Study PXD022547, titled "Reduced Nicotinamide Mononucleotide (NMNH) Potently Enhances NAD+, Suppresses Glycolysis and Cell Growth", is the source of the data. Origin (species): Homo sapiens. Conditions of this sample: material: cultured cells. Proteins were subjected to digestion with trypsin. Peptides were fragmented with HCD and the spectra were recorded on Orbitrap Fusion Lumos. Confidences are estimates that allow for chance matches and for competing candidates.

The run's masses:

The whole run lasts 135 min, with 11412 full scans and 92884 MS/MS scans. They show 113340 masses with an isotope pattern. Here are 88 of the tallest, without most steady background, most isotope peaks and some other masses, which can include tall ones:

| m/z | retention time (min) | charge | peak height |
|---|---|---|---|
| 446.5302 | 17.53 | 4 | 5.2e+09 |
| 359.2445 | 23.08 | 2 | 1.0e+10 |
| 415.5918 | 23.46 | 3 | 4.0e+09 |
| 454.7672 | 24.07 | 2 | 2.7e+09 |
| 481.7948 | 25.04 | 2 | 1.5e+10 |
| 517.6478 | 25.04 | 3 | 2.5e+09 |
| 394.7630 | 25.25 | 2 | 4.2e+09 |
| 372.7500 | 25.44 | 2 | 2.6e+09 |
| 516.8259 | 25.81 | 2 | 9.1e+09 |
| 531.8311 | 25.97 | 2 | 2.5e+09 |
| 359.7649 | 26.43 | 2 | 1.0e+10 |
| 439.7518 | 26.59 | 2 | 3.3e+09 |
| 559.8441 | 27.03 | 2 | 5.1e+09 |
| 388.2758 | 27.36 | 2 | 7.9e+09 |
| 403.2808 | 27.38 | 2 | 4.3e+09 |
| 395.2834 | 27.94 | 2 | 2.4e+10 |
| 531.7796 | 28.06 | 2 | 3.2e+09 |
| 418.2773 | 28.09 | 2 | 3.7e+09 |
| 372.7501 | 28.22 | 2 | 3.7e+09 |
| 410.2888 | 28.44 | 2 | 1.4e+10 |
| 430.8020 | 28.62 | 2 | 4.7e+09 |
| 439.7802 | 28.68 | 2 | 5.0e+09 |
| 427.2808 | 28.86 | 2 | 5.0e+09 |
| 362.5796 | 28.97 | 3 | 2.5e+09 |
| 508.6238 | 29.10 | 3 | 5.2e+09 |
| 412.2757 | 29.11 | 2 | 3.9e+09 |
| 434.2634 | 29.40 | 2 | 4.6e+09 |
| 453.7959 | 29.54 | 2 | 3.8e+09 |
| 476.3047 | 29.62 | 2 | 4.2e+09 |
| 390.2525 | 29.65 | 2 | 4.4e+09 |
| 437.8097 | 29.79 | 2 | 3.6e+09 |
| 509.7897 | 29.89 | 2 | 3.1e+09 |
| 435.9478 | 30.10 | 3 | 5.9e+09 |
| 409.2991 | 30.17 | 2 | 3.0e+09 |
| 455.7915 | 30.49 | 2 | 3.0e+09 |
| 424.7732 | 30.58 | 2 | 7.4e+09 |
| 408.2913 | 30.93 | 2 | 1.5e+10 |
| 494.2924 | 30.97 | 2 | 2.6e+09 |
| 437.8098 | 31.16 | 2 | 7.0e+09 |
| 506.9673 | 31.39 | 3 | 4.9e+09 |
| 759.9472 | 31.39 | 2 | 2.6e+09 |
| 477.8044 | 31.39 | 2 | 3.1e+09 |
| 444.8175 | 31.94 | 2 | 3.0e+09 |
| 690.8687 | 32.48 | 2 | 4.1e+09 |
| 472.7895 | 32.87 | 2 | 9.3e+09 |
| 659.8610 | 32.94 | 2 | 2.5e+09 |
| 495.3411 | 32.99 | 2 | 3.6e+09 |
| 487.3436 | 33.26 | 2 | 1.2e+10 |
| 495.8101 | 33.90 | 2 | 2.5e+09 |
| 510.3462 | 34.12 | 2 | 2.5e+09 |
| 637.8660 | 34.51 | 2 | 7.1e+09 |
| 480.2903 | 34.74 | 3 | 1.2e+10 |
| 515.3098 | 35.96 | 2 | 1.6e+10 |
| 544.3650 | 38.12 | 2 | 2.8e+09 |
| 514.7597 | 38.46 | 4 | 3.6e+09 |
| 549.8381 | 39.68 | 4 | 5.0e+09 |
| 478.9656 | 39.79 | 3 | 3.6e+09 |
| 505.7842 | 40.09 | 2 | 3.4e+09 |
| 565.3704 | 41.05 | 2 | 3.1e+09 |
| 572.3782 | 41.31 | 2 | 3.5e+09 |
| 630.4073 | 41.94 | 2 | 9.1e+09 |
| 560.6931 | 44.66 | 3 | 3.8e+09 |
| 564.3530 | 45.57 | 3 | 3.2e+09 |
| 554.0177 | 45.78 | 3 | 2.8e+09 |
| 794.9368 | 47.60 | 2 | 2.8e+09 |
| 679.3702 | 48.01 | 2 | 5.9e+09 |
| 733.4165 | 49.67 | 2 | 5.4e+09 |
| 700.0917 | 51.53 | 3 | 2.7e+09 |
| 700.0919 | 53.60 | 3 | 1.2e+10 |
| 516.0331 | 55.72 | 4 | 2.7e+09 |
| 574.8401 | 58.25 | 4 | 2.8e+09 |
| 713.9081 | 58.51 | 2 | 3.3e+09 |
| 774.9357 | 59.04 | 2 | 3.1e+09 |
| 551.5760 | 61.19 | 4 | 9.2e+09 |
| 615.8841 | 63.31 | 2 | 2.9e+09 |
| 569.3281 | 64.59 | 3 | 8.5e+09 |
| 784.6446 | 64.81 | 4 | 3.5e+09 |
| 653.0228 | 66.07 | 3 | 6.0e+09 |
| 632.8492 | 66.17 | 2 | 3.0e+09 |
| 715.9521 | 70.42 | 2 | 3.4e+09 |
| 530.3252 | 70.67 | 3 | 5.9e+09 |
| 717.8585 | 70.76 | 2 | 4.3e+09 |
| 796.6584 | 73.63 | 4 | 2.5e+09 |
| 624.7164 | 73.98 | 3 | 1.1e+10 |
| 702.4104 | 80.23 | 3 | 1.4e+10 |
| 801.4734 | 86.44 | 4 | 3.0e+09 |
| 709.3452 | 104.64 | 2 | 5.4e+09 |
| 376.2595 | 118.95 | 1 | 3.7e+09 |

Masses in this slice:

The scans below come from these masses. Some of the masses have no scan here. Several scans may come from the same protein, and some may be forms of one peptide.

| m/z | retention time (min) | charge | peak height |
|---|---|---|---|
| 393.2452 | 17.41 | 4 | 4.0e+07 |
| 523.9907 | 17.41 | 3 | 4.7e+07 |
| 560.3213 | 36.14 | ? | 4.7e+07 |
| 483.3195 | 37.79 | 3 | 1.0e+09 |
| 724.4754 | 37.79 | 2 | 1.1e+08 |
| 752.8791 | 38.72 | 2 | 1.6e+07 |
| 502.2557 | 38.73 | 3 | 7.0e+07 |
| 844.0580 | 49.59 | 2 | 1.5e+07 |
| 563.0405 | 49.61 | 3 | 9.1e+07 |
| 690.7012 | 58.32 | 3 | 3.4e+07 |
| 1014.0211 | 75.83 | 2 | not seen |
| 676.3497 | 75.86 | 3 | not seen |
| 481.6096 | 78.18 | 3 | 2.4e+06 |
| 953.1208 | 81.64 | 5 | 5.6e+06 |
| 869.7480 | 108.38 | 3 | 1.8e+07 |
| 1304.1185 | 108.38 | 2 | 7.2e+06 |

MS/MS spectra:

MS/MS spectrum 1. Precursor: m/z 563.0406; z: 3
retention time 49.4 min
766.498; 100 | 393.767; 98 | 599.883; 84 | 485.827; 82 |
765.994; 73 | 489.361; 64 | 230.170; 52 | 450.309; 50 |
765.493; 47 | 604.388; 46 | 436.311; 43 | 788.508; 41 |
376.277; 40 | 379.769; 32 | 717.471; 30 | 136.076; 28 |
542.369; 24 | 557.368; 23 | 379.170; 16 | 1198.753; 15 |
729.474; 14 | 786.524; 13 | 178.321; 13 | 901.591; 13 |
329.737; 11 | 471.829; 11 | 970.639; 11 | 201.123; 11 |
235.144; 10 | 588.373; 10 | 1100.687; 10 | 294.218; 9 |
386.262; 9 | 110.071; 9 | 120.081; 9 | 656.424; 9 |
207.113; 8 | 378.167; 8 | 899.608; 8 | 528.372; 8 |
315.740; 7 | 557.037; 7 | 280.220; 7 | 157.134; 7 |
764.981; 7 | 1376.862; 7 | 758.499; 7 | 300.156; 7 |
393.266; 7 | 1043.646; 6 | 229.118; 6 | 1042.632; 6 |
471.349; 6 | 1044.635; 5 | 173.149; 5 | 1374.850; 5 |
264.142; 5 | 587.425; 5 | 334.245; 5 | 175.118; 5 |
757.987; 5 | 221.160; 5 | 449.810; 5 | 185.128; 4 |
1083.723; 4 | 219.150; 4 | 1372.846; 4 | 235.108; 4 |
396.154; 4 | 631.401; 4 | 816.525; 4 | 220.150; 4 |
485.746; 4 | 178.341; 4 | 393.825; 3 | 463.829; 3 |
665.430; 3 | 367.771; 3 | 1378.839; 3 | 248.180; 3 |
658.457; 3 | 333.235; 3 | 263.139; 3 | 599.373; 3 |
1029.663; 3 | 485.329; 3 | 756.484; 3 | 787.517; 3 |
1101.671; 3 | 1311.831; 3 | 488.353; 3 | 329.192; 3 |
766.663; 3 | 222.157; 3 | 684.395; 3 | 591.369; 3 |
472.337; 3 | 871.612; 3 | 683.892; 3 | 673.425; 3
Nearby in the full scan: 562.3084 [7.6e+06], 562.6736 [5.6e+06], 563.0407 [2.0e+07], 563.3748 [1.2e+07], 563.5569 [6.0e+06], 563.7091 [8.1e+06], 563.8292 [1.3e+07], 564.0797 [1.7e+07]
Hits:
1. (tmt)-K(tmt)AQIAIDIK(tmt) (confidence 0.99)
Source protein: Exosome RNA helicase MTR4 (MTREX, P42285)
Matched peaks:
157.134 IA-CO internal
185.128 IA internal
201.123 ID-CO internal
229.118 ID internal
230.170 whole tag
294.218 b1^2
300.156 AID internal
329.737 b2^2
376.277 y1
393.767 b3^2
450.309 b4^2
471.349 y2-H2O
472.337 y2-NH3
485.827 b5^2
489.361 y2
542.369 b6^2
557.037 precursor-H2O^3
557.368 precursor-NH3^3
587.425 b1
591.369 b7-NH3^2
599.883 b7^2
604.388 y3
656.424 b8^2
658.457 b2
717.471 y4
786.524 b3
788.508 y5
871.612 a4
899.608 b4
901.591 y6
970.639 b5
1029.663 y7
1083.723 b6
1100.687 y8
1198.753 b7
1311.831 b8

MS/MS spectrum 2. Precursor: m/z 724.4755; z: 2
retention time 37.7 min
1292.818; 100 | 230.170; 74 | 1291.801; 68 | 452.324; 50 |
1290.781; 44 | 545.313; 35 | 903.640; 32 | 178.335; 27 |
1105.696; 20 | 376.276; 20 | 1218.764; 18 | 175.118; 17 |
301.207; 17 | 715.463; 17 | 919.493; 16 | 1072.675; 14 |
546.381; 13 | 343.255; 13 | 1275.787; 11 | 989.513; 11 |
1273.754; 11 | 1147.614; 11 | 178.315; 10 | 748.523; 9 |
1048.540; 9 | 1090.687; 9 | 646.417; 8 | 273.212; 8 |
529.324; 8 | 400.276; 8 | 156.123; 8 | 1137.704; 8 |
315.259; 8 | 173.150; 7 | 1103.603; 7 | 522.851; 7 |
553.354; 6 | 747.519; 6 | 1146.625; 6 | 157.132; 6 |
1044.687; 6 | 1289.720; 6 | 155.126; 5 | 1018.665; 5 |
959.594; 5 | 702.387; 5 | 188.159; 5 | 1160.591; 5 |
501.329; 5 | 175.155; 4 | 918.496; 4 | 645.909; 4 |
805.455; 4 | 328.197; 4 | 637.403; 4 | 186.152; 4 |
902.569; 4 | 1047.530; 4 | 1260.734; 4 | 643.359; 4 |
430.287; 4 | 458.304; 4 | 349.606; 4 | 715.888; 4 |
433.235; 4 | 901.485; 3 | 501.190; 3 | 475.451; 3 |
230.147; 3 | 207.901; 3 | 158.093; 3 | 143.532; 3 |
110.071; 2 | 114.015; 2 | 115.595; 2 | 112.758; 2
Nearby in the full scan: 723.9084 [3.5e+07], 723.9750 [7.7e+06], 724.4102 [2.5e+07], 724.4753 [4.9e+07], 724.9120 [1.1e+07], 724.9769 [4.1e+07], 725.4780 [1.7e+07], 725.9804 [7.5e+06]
Hits:
1. (tmt)-LSDK(tmt)GLK(tmt) (confidence 0.99)
Source protein: Heterogeneous nuclear ribonucleoprotein U (HNRNPU, Q00839)
Matched peaks:
230.170 whole tag
315.259 a1
343.255 b1
376.276 y1
430.287 b2
452.324 y4^2
501.329 y5-NH3^2
545.313 b3
546.381 y3
553.354 y6^2
715.463 precursor-H2O^2
902.569 b4
903.640 y4
959.594 b5
1018.665 y5
1044.687 a6
1072.675 b6
1105.696 y6

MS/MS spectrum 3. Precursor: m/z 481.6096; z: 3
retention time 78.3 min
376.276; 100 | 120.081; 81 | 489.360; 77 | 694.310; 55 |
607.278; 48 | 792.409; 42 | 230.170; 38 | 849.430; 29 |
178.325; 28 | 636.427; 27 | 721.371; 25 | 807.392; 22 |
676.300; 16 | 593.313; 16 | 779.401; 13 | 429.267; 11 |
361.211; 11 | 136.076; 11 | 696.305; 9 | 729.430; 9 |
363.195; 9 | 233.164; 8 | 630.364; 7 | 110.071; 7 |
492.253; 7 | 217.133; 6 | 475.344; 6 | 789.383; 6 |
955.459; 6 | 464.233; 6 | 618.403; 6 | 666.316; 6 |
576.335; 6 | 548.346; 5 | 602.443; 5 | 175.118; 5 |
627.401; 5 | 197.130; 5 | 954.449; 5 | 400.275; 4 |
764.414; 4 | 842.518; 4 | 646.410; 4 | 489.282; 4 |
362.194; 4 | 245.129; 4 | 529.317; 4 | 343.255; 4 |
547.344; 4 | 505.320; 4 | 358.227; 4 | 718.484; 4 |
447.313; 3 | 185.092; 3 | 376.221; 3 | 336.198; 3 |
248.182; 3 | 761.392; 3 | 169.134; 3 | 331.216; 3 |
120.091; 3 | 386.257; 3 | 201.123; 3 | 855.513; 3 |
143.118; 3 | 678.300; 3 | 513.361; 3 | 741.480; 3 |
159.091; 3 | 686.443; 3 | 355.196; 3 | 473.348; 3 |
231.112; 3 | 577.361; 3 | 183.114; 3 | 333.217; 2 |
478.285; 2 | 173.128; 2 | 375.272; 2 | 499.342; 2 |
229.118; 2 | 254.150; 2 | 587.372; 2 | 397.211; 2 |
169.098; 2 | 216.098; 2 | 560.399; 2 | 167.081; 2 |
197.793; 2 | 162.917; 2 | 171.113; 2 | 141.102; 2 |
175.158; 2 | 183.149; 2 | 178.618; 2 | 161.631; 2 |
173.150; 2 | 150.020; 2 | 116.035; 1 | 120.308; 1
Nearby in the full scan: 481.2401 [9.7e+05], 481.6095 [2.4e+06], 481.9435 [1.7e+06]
Hits:
1. (tmt)-MMDSLFLK(tmt) (confidence 0.99)
Source protein: U3 small nucleolar ribonucleoprotein protein MPP10 (MPHOSPH10, O00566)
Matched peaks:
120.081 Imm-F
173.128 SL-CO internal
183.114 SL-H2O internal
201.123 SL internal
230.170 whole tag
333.217 a1
361.211 b1
376.276 y1
489.360 y2
492.253 b2
607.278 b3
636.427 y3
666.316 a4
676.300 b4-H2O
694.310 b4
779.401 a5
789.383 b5-H2O
807.392 b5
Looks chimeric with: (tmt)-GIETVLLIK(tmt), 3+, precursor 481.99. Ions: b2 400.275, b3 529.317, y3 602.443, b4 630.364, b5 729.430, b6 842.518

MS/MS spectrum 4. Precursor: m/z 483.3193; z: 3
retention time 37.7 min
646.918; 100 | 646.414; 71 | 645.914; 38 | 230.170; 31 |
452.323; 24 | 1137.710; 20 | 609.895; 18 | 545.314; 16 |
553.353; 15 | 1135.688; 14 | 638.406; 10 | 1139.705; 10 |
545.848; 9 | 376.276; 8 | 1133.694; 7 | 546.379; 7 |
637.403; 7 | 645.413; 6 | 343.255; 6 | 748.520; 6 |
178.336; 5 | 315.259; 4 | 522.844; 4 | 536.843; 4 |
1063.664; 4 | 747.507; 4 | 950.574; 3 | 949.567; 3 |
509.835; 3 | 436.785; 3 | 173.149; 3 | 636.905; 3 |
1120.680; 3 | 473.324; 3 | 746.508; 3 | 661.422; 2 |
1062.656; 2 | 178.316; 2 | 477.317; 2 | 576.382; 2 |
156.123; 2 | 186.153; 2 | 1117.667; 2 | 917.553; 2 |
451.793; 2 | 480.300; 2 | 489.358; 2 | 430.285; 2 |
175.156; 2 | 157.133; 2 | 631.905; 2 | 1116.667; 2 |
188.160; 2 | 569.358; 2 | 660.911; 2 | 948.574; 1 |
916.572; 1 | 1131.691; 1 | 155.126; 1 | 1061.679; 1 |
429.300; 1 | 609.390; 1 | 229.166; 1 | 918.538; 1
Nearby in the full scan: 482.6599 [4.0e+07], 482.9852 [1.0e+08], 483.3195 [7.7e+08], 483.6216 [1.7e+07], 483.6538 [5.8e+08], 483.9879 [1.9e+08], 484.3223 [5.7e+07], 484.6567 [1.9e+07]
The same neutral mass as scan 2, in a different charge state and at about the same time. Shared peaks include scan 2's b1, b2, b3, y1, y3, y4^2 and y6^2.
Hits:
1. (tmt)-LSDK(tmt)GLK(tmt) (confidence 0.99)
Source protein: Heterogeneous nuclear ribonucleoprotein U (HNRNPU, Q00839)
Matched peaks:
230.170 whole tag
315.259 a1
343.255 b1
376.276 y1
430.285 b2
451.793 b4^2
452.323 y4^2
477.317 precursor-H2O^3
480.300 b5^2
489.358 y2
509.835 y5^2
536.843 b6^2
545.314 b3
546.379 y3
553.353 y6^2

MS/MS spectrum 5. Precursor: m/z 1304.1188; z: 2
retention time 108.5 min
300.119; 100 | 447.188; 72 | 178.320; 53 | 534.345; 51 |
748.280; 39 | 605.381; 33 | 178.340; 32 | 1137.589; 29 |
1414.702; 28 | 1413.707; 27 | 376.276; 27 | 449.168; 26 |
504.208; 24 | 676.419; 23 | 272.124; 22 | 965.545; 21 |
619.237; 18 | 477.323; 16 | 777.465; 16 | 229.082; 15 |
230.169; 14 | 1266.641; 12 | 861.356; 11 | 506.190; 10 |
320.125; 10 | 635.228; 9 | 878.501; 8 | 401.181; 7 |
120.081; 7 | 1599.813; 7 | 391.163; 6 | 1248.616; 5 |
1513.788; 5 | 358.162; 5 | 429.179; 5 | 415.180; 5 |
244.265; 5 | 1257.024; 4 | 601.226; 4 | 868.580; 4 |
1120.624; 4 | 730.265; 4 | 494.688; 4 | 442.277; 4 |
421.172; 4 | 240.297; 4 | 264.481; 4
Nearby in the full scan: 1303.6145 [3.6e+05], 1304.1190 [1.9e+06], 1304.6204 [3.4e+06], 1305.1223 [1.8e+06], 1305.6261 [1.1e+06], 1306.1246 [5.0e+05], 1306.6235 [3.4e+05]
Hits:
1. (ac)-ADAFGDELFSVFEGDSTTAAGTK(tmt) (confidence 0.99)
Source protein: Exosome RNA helicase MTR4 (MTREX, P42285)
Matched peaks:
120.081 Imm-F
229.082 b2
230.169 whole tag
272.124 a3
300.119 b3
320.125 FGD internal
358.162 DEL internal
376.276 y1
391.163 DAFG internal
415.180 GDEL internal
429.179 b4-H2O
447.188 b4
449.168 FGDE internal
477.323 y2
504.208 b5
534.345 y3
601.226 b6-H2O
605.381 y4
619.237 b6
676.419 y5
730.265 b7-H2O
748.280 b7
777.465 y6
861.356 b8
965.545 y8
1137.589 y10
1248.616 y11-H2O
1266.641 y11
1413.707 y12
1414.702 y12 M+1
1599.813 y14

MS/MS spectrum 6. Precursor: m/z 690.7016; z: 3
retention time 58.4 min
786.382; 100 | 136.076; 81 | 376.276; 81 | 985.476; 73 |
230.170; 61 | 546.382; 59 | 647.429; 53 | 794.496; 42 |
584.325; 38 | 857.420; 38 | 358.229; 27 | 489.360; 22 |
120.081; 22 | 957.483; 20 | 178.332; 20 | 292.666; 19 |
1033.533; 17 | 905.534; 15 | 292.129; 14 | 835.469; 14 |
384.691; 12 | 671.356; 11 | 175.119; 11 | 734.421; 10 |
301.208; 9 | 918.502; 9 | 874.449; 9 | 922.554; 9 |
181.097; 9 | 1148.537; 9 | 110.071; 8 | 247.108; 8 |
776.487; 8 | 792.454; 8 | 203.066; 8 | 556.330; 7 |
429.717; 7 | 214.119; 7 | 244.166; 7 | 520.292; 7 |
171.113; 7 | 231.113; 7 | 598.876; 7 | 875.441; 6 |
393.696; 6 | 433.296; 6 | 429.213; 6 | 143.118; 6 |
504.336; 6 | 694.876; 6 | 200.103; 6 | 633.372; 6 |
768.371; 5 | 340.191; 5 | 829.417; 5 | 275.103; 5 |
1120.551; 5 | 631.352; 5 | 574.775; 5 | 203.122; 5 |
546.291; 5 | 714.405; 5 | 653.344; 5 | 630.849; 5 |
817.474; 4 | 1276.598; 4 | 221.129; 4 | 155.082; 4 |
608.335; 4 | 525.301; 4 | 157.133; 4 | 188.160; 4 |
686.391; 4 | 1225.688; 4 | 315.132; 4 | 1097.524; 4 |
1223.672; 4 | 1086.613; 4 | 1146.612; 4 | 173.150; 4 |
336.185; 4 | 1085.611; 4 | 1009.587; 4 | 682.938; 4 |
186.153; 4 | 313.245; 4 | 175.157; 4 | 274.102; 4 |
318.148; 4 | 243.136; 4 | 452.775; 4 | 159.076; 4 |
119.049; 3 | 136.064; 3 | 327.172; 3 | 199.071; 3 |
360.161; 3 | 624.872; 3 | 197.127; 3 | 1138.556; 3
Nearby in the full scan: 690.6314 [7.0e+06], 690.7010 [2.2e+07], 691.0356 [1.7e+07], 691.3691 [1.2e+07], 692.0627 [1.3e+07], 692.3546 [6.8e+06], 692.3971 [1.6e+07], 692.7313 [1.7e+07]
Hits:
1. (tmt)-AGPESDAQYQFTGIK(tmt) (confidence 0.99)
Source protein: ATP synthase F(0) complex subunit k, mitochondrial (ATP5MK, Q96IX5)
Matched peaks:
120.081 Imm-F
136.076 Imm-Y
143.118 GI-CO internal
155.082 GP internal
159.076 TG internal
171.113 GI internal
200.103 AQ internal
203.066 SD internal
230.170 whole tag
274.102 SDA internal
292.129 QY internal
301.208 b1
315.132 DAQ internal
358.229 b2
376.276 y1
452.775 y6-H2O^2
489.360 y2
546.382 y3
556.330 a4
584.325 b4
647.429 y4
653.344 b5-H2O
671.356 b5
768.371 b6-H2O
776.487 y5-H2O
786.382 b6
794.496 y5
857.420 b7
905.534 y6-NH3
922.554 y6
957.483 a8
985.476 b8
1085.611 y7
1086.613 y7 M+1
1120.551 a9
1148.537 b9
1276.598 b10

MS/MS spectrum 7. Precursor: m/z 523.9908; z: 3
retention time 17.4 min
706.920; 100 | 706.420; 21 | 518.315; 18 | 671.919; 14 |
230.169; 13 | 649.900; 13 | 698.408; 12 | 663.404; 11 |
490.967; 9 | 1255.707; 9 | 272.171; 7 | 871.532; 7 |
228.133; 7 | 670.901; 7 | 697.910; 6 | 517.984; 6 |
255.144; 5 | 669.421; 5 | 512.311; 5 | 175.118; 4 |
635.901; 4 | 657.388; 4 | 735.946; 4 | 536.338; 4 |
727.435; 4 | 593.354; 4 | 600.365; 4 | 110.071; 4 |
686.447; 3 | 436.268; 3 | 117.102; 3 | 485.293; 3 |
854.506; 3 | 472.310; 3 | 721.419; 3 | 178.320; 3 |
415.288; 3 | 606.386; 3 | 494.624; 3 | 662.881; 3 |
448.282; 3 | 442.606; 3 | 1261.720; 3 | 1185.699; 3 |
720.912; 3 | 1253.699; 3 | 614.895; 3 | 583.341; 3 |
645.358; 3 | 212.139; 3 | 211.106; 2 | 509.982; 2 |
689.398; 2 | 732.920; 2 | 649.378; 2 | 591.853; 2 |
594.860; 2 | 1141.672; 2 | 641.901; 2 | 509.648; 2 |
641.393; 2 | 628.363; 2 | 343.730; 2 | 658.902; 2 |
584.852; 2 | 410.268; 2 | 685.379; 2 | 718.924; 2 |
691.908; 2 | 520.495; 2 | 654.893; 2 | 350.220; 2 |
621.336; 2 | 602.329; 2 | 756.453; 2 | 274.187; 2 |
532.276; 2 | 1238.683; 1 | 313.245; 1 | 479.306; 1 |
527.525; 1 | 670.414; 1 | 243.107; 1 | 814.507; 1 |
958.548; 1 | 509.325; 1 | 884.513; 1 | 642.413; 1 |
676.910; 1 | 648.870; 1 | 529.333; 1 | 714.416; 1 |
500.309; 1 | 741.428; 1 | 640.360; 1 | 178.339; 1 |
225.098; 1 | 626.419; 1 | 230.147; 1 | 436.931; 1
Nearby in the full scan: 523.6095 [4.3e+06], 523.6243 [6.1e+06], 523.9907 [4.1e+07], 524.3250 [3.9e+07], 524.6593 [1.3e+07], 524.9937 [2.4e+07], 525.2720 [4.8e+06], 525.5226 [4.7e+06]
Hits:
1. VQNK(tmt)GQGK(tmt)PR (confidence 0.99)
Source protein: U3 small nucleolar ribonucleoprotein protein MPP10 (MPHOSPH10, O00566)
Matched peaks:
175.118 y1
211.106 b2-NH3
228.133 b2
230.169 whole tag
243.107 GQG internal
255.144 y2-NH3
272.171 y2
343.730 y4^2
350.220 b4^2
410.268 y7^3
436.268 y6^2
448.282 y8^3
490.967 y9^3
517.984 precursor-H2O^3
518.315 precursor-NH3^3
600.365 QNK(tmt) internal
606.386 y7-NH3^2
614.895 y7^2
649.900 b8^2
657.388 QNK(tmt)G internal
663.404 y8-NH3^2
669.421 y4-NH3
671.919 y8^2
686.447 y4
727.435 y9-NH3^2
735.946 y9^2
756.453 b5
814.507 y5
854.506 y6-NH3
871.532 y6
884.513 b6

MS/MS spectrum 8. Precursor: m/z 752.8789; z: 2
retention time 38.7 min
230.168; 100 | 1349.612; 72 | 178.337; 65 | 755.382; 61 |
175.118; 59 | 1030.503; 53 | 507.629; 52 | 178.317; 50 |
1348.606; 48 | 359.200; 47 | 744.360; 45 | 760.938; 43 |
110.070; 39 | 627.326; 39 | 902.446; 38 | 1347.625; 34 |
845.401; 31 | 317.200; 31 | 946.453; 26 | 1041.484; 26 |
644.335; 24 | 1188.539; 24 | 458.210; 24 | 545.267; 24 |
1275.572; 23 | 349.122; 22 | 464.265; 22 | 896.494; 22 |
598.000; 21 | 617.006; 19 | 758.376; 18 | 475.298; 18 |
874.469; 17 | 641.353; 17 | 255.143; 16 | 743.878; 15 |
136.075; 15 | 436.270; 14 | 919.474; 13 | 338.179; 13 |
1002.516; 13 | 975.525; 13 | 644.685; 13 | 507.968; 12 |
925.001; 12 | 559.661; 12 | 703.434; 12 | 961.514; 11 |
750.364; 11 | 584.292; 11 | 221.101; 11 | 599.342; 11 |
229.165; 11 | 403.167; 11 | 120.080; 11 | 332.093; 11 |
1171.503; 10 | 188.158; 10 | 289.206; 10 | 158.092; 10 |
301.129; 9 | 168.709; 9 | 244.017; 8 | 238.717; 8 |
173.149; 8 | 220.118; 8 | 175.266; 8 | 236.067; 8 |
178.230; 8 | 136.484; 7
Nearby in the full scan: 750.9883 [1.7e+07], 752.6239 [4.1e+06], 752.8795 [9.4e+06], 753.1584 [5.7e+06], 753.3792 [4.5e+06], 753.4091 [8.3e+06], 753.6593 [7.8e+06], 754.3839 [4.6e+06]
Hits:
1. (tmt)-SFYQFQHYR (confidence 0.99)
Source protein: Exosome RNA helicase MTR4 (MTREX, P42285)
Matched peaks:
110.070 Imm-H
120.080 Imm-F
136.075 Imm-Y
158.092 y1-NH3
175.118 y1
230.168 whole tag
289.206 a1
317.200 b1
338.179 y2
436.270 a2
458.210 y3-NH3
464.265 b2
584.292 b7^2
599.342 a3
627.326 b3
743.878 precursor-H2O^2
744.360 precursor-NH3^2
750.364 y5
755.382 b4
902.446 b5
1002.516 a6
1030.503 b6
1041.484 y7
1171.503 y8-NH3
1188.539 y8

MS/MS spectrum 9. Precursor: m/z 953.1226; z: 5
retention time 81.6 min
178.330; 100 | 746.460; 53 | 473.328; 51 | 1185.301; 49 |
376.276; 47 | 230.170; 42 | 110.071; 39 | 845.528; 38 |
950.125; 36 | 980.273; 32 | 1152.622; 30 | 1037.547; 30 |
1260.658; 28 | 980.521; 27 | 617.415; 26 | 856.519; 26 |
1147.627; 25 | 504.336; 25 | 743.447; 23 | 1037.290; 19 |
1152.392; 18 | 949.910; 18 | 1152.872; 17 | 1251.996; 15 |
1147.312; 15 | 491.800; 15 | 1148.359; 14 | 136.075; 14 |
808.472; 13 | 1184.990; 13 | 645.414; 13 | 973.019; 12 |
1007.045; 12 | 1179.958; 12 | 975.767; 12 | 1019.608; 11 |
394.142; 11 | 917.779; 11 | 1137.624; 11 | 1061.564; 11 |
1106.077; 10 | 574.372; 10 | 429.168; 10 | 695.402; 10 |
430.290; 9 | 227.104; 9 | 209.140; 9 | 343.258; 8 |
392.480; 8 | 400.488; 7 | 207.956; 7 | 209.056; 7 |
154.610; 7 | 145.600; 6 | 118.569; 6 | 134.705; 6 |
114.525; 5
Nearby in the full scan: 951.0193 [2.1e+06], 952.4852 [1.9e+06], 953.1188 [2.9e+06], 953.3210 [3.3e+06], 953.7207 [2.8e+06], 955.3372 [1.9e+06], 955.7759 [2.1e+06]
Hits:
1. (tmt)-LSLAEIYEQEYIK(tmt)LNQQK(tmt)TAEEENPEHVEIQK(tmt) at M+1 (confidence 0.90)
Source protein: U3 small nucleolar ribonucleoprotein protein MPP10 (MPHOSPH10, O00566)
Matched peaks:
110.071 Imm-H
136.075 Imm-Y
230.170 whole tag
343.258 b1
376.276 y1
430.290 b2
491.800 y6^2
504.336 y2
617.415 y3
743.447 b5
746.460 y4
845.528 y5
856.519 b6
1019.608 b7
1184.990 b24^3

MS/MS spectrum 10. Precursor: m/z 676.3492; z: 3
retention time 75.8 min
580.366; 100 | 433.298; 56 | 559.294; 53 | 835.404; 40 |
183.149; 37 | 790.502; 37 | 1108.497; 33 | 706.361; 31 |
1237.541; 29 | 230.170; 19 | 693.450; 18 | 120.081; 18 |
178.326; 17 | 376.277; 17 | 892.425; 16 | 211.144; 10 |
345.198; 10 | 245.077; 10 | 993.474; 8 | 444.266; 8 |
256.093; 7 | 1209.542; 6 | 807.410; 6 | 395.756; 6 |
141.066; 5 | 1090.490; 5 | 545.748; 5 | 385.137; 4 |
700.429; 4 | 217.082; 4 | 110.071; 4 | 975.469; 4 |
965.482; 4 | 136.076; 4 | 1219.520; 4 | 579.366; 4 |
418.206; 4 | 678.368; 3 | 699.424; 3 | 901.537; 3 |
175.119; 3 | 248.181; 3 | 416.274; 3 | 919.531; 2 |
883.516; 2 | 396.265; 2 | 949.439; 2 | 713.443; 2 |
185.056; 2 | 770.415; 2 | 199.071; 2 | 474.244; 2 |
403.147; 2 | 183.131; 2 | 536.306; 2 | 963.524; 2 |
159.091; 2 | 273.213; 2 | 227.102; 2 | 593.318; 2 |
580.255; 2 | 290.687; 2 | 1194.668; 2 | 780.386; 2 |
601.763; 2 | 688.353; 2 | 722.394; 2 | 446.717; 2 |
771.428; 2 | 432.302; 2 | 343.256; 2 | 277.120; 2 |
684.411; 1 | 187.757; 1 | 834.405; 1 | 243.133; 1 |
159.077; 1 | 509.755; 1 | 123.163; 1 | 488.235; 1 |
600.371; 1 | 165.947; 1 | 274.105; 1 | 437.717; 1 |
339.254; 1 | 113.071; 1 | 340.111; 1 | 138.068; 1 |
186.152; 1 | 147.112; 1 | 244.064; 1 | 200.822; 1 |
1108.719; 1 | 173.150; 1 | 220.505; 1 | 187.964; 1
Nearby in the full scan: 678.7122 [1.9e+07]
Hits:
1. (tmt)-DVDFEGTDEPIFGK(tmt) (confidence 0.99)
Source protein: Exosome RNA helicase MTR4 (MTREX, P42285)
Matched peaks:
120.081 Imm-F
141.066 GT-H2O internal
159.077 GT internal
183.149 PI-CO internal
199.071 TD-H2O internal
211.144 PI internal
217.082 TD internal
227.102 EP internal
230.170 whole tag
245.077 DE internal
256.093 GTD-H2O internal
274.105 GTD internal
277.120 FE internal
290.687 y3^2
345.198 b1
376.277 y1
395.756 y5^2
403.147 EGTD internal
416.274 a2
433.298 y2
444.266 b2
559.294 b3
580.366 y3
678.368 a4
688.353 b4-H2O
693.450 y4
706.361 b4
790.502 y5
807.410 a5
835.404 b5
892.425 b6
901.537 y6-H2O
965.482 a7
975.469 b7-H2O
993.474 b7
1090.490 b8-H2O
1108.497 b8
1209.542 a9
1237.541 b9

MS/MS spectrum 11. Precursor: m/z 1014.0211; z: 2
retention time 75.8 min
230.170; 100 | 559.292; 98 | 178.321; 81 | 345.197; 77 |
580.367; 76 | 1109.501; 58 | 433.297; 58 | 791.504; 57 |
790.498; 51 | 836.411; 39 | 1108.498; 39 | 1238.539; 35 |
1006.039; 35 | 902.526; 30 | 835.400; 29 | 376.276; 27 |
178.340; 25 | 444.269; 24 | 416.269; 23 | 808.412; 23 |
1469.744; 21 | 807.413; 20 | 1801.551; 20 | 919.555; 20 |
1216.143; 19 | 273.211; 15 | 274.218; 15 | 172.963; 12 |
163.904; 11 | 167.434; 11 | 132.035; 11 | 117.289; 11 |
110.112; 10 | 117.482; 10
The same neutral mass as scan 10, at another charge and at about the same time. Recurring here: scan 10's b2, b3, b5, b8, y1, y2, y3 and y5.
Hits:
1. (tmt)-DVDFEGTDEPIFGK(tmt) (confidence 0.99)
Source protein: Exosome RNA helicase MTR4 (MTREX, P42285)
Matched peaks:
230.170 whole tag
345.197 b1
376.276 y1
416.269 a2
433.297 y2
444.269 b2
559.292 b3
580.367 y3
790.498 y5
807.413 a5
835.400 b5
902.526 y6-NH3
919.555 y6
1108.498 b8

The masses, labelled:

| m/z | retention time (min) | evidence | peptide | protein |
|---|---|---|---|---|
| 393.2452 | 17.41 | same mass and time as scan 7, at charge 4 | VQNK(tmt)GQGK(tmt)PR | MPHOSPH10 |
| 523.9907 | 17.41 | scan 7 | VQNK(tmt)GQGK(tmt)PR | MPHOSPH10 |
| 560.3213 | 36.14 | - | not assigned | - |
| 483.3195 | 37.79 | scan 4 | (tmt)-LSDK(tmt)GLK(tmt) | HNRNPU |
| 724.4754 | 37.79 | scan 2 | (tmt)-LSDK(tmt)GLK(tmt) | HNRNPU |
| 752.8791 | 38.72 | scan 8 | (tmt)-SFYQFQHYR | MTREX |
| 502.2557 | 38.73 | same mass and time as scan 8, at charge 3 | (tmt)-SFYQFQHYR | MTREX |
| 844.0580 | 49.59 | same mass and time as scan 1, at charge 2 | (tmt)-K(tmt)AQIAIDIK(tmt) | MTREX |
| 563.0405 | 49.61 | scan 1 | (tmt)-K(tmt)AQIAIDIK(tmt) | MTREX |
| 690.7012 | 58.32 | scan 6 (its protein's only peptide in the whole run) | (tmt)-AGPESDAQYQFTGIK(tmt) | ATP5MK (rests on one peptide) |
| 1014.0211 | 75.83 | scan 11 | (tmt)-DVDFEGTDEPIFGK(tmt) | MTREX |
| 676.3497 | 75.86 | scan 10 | (tmt)-DVDFEGTDEPIFGK(tmt) | MTREX |
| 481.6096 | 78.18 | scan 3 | (tmt)-MMDSLFLK(tmt) | MPHOSPH10 |
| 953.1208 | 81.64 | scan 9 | (tmt)-LSLAEIYEQEYIK(tmt)LNQQK(tmt)TAEEENPEHVEIQK(tmt) at M+1 | MPHOSPH10 |
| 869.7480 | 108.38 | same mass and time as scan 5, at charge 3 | (ac)-ADAFGDELFSVFEGDSTTAAGTK(tmt) | MTREX |
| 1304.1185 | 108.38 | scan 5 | (ac)-ADAFGDELFSVFEGDSTTAAGTK(tmt) | MTREX |

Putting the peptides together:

- Scans 1, 5, 8, 10 and 11: 4 peptides of Exosome RNA helicase MTR4 (MTREX, P42285). These scans cover residues 2-24, 65-78, 588-596 and 825-833 of its 1042 residues.
- Scans 3, 7 and 9: 3 peptides of U3 small nucleolar ribonucleoprotein protein MPP10 (MPHOSPH10, O00566). These scans cover residues 186-195 and 467-506 of its 681 residues.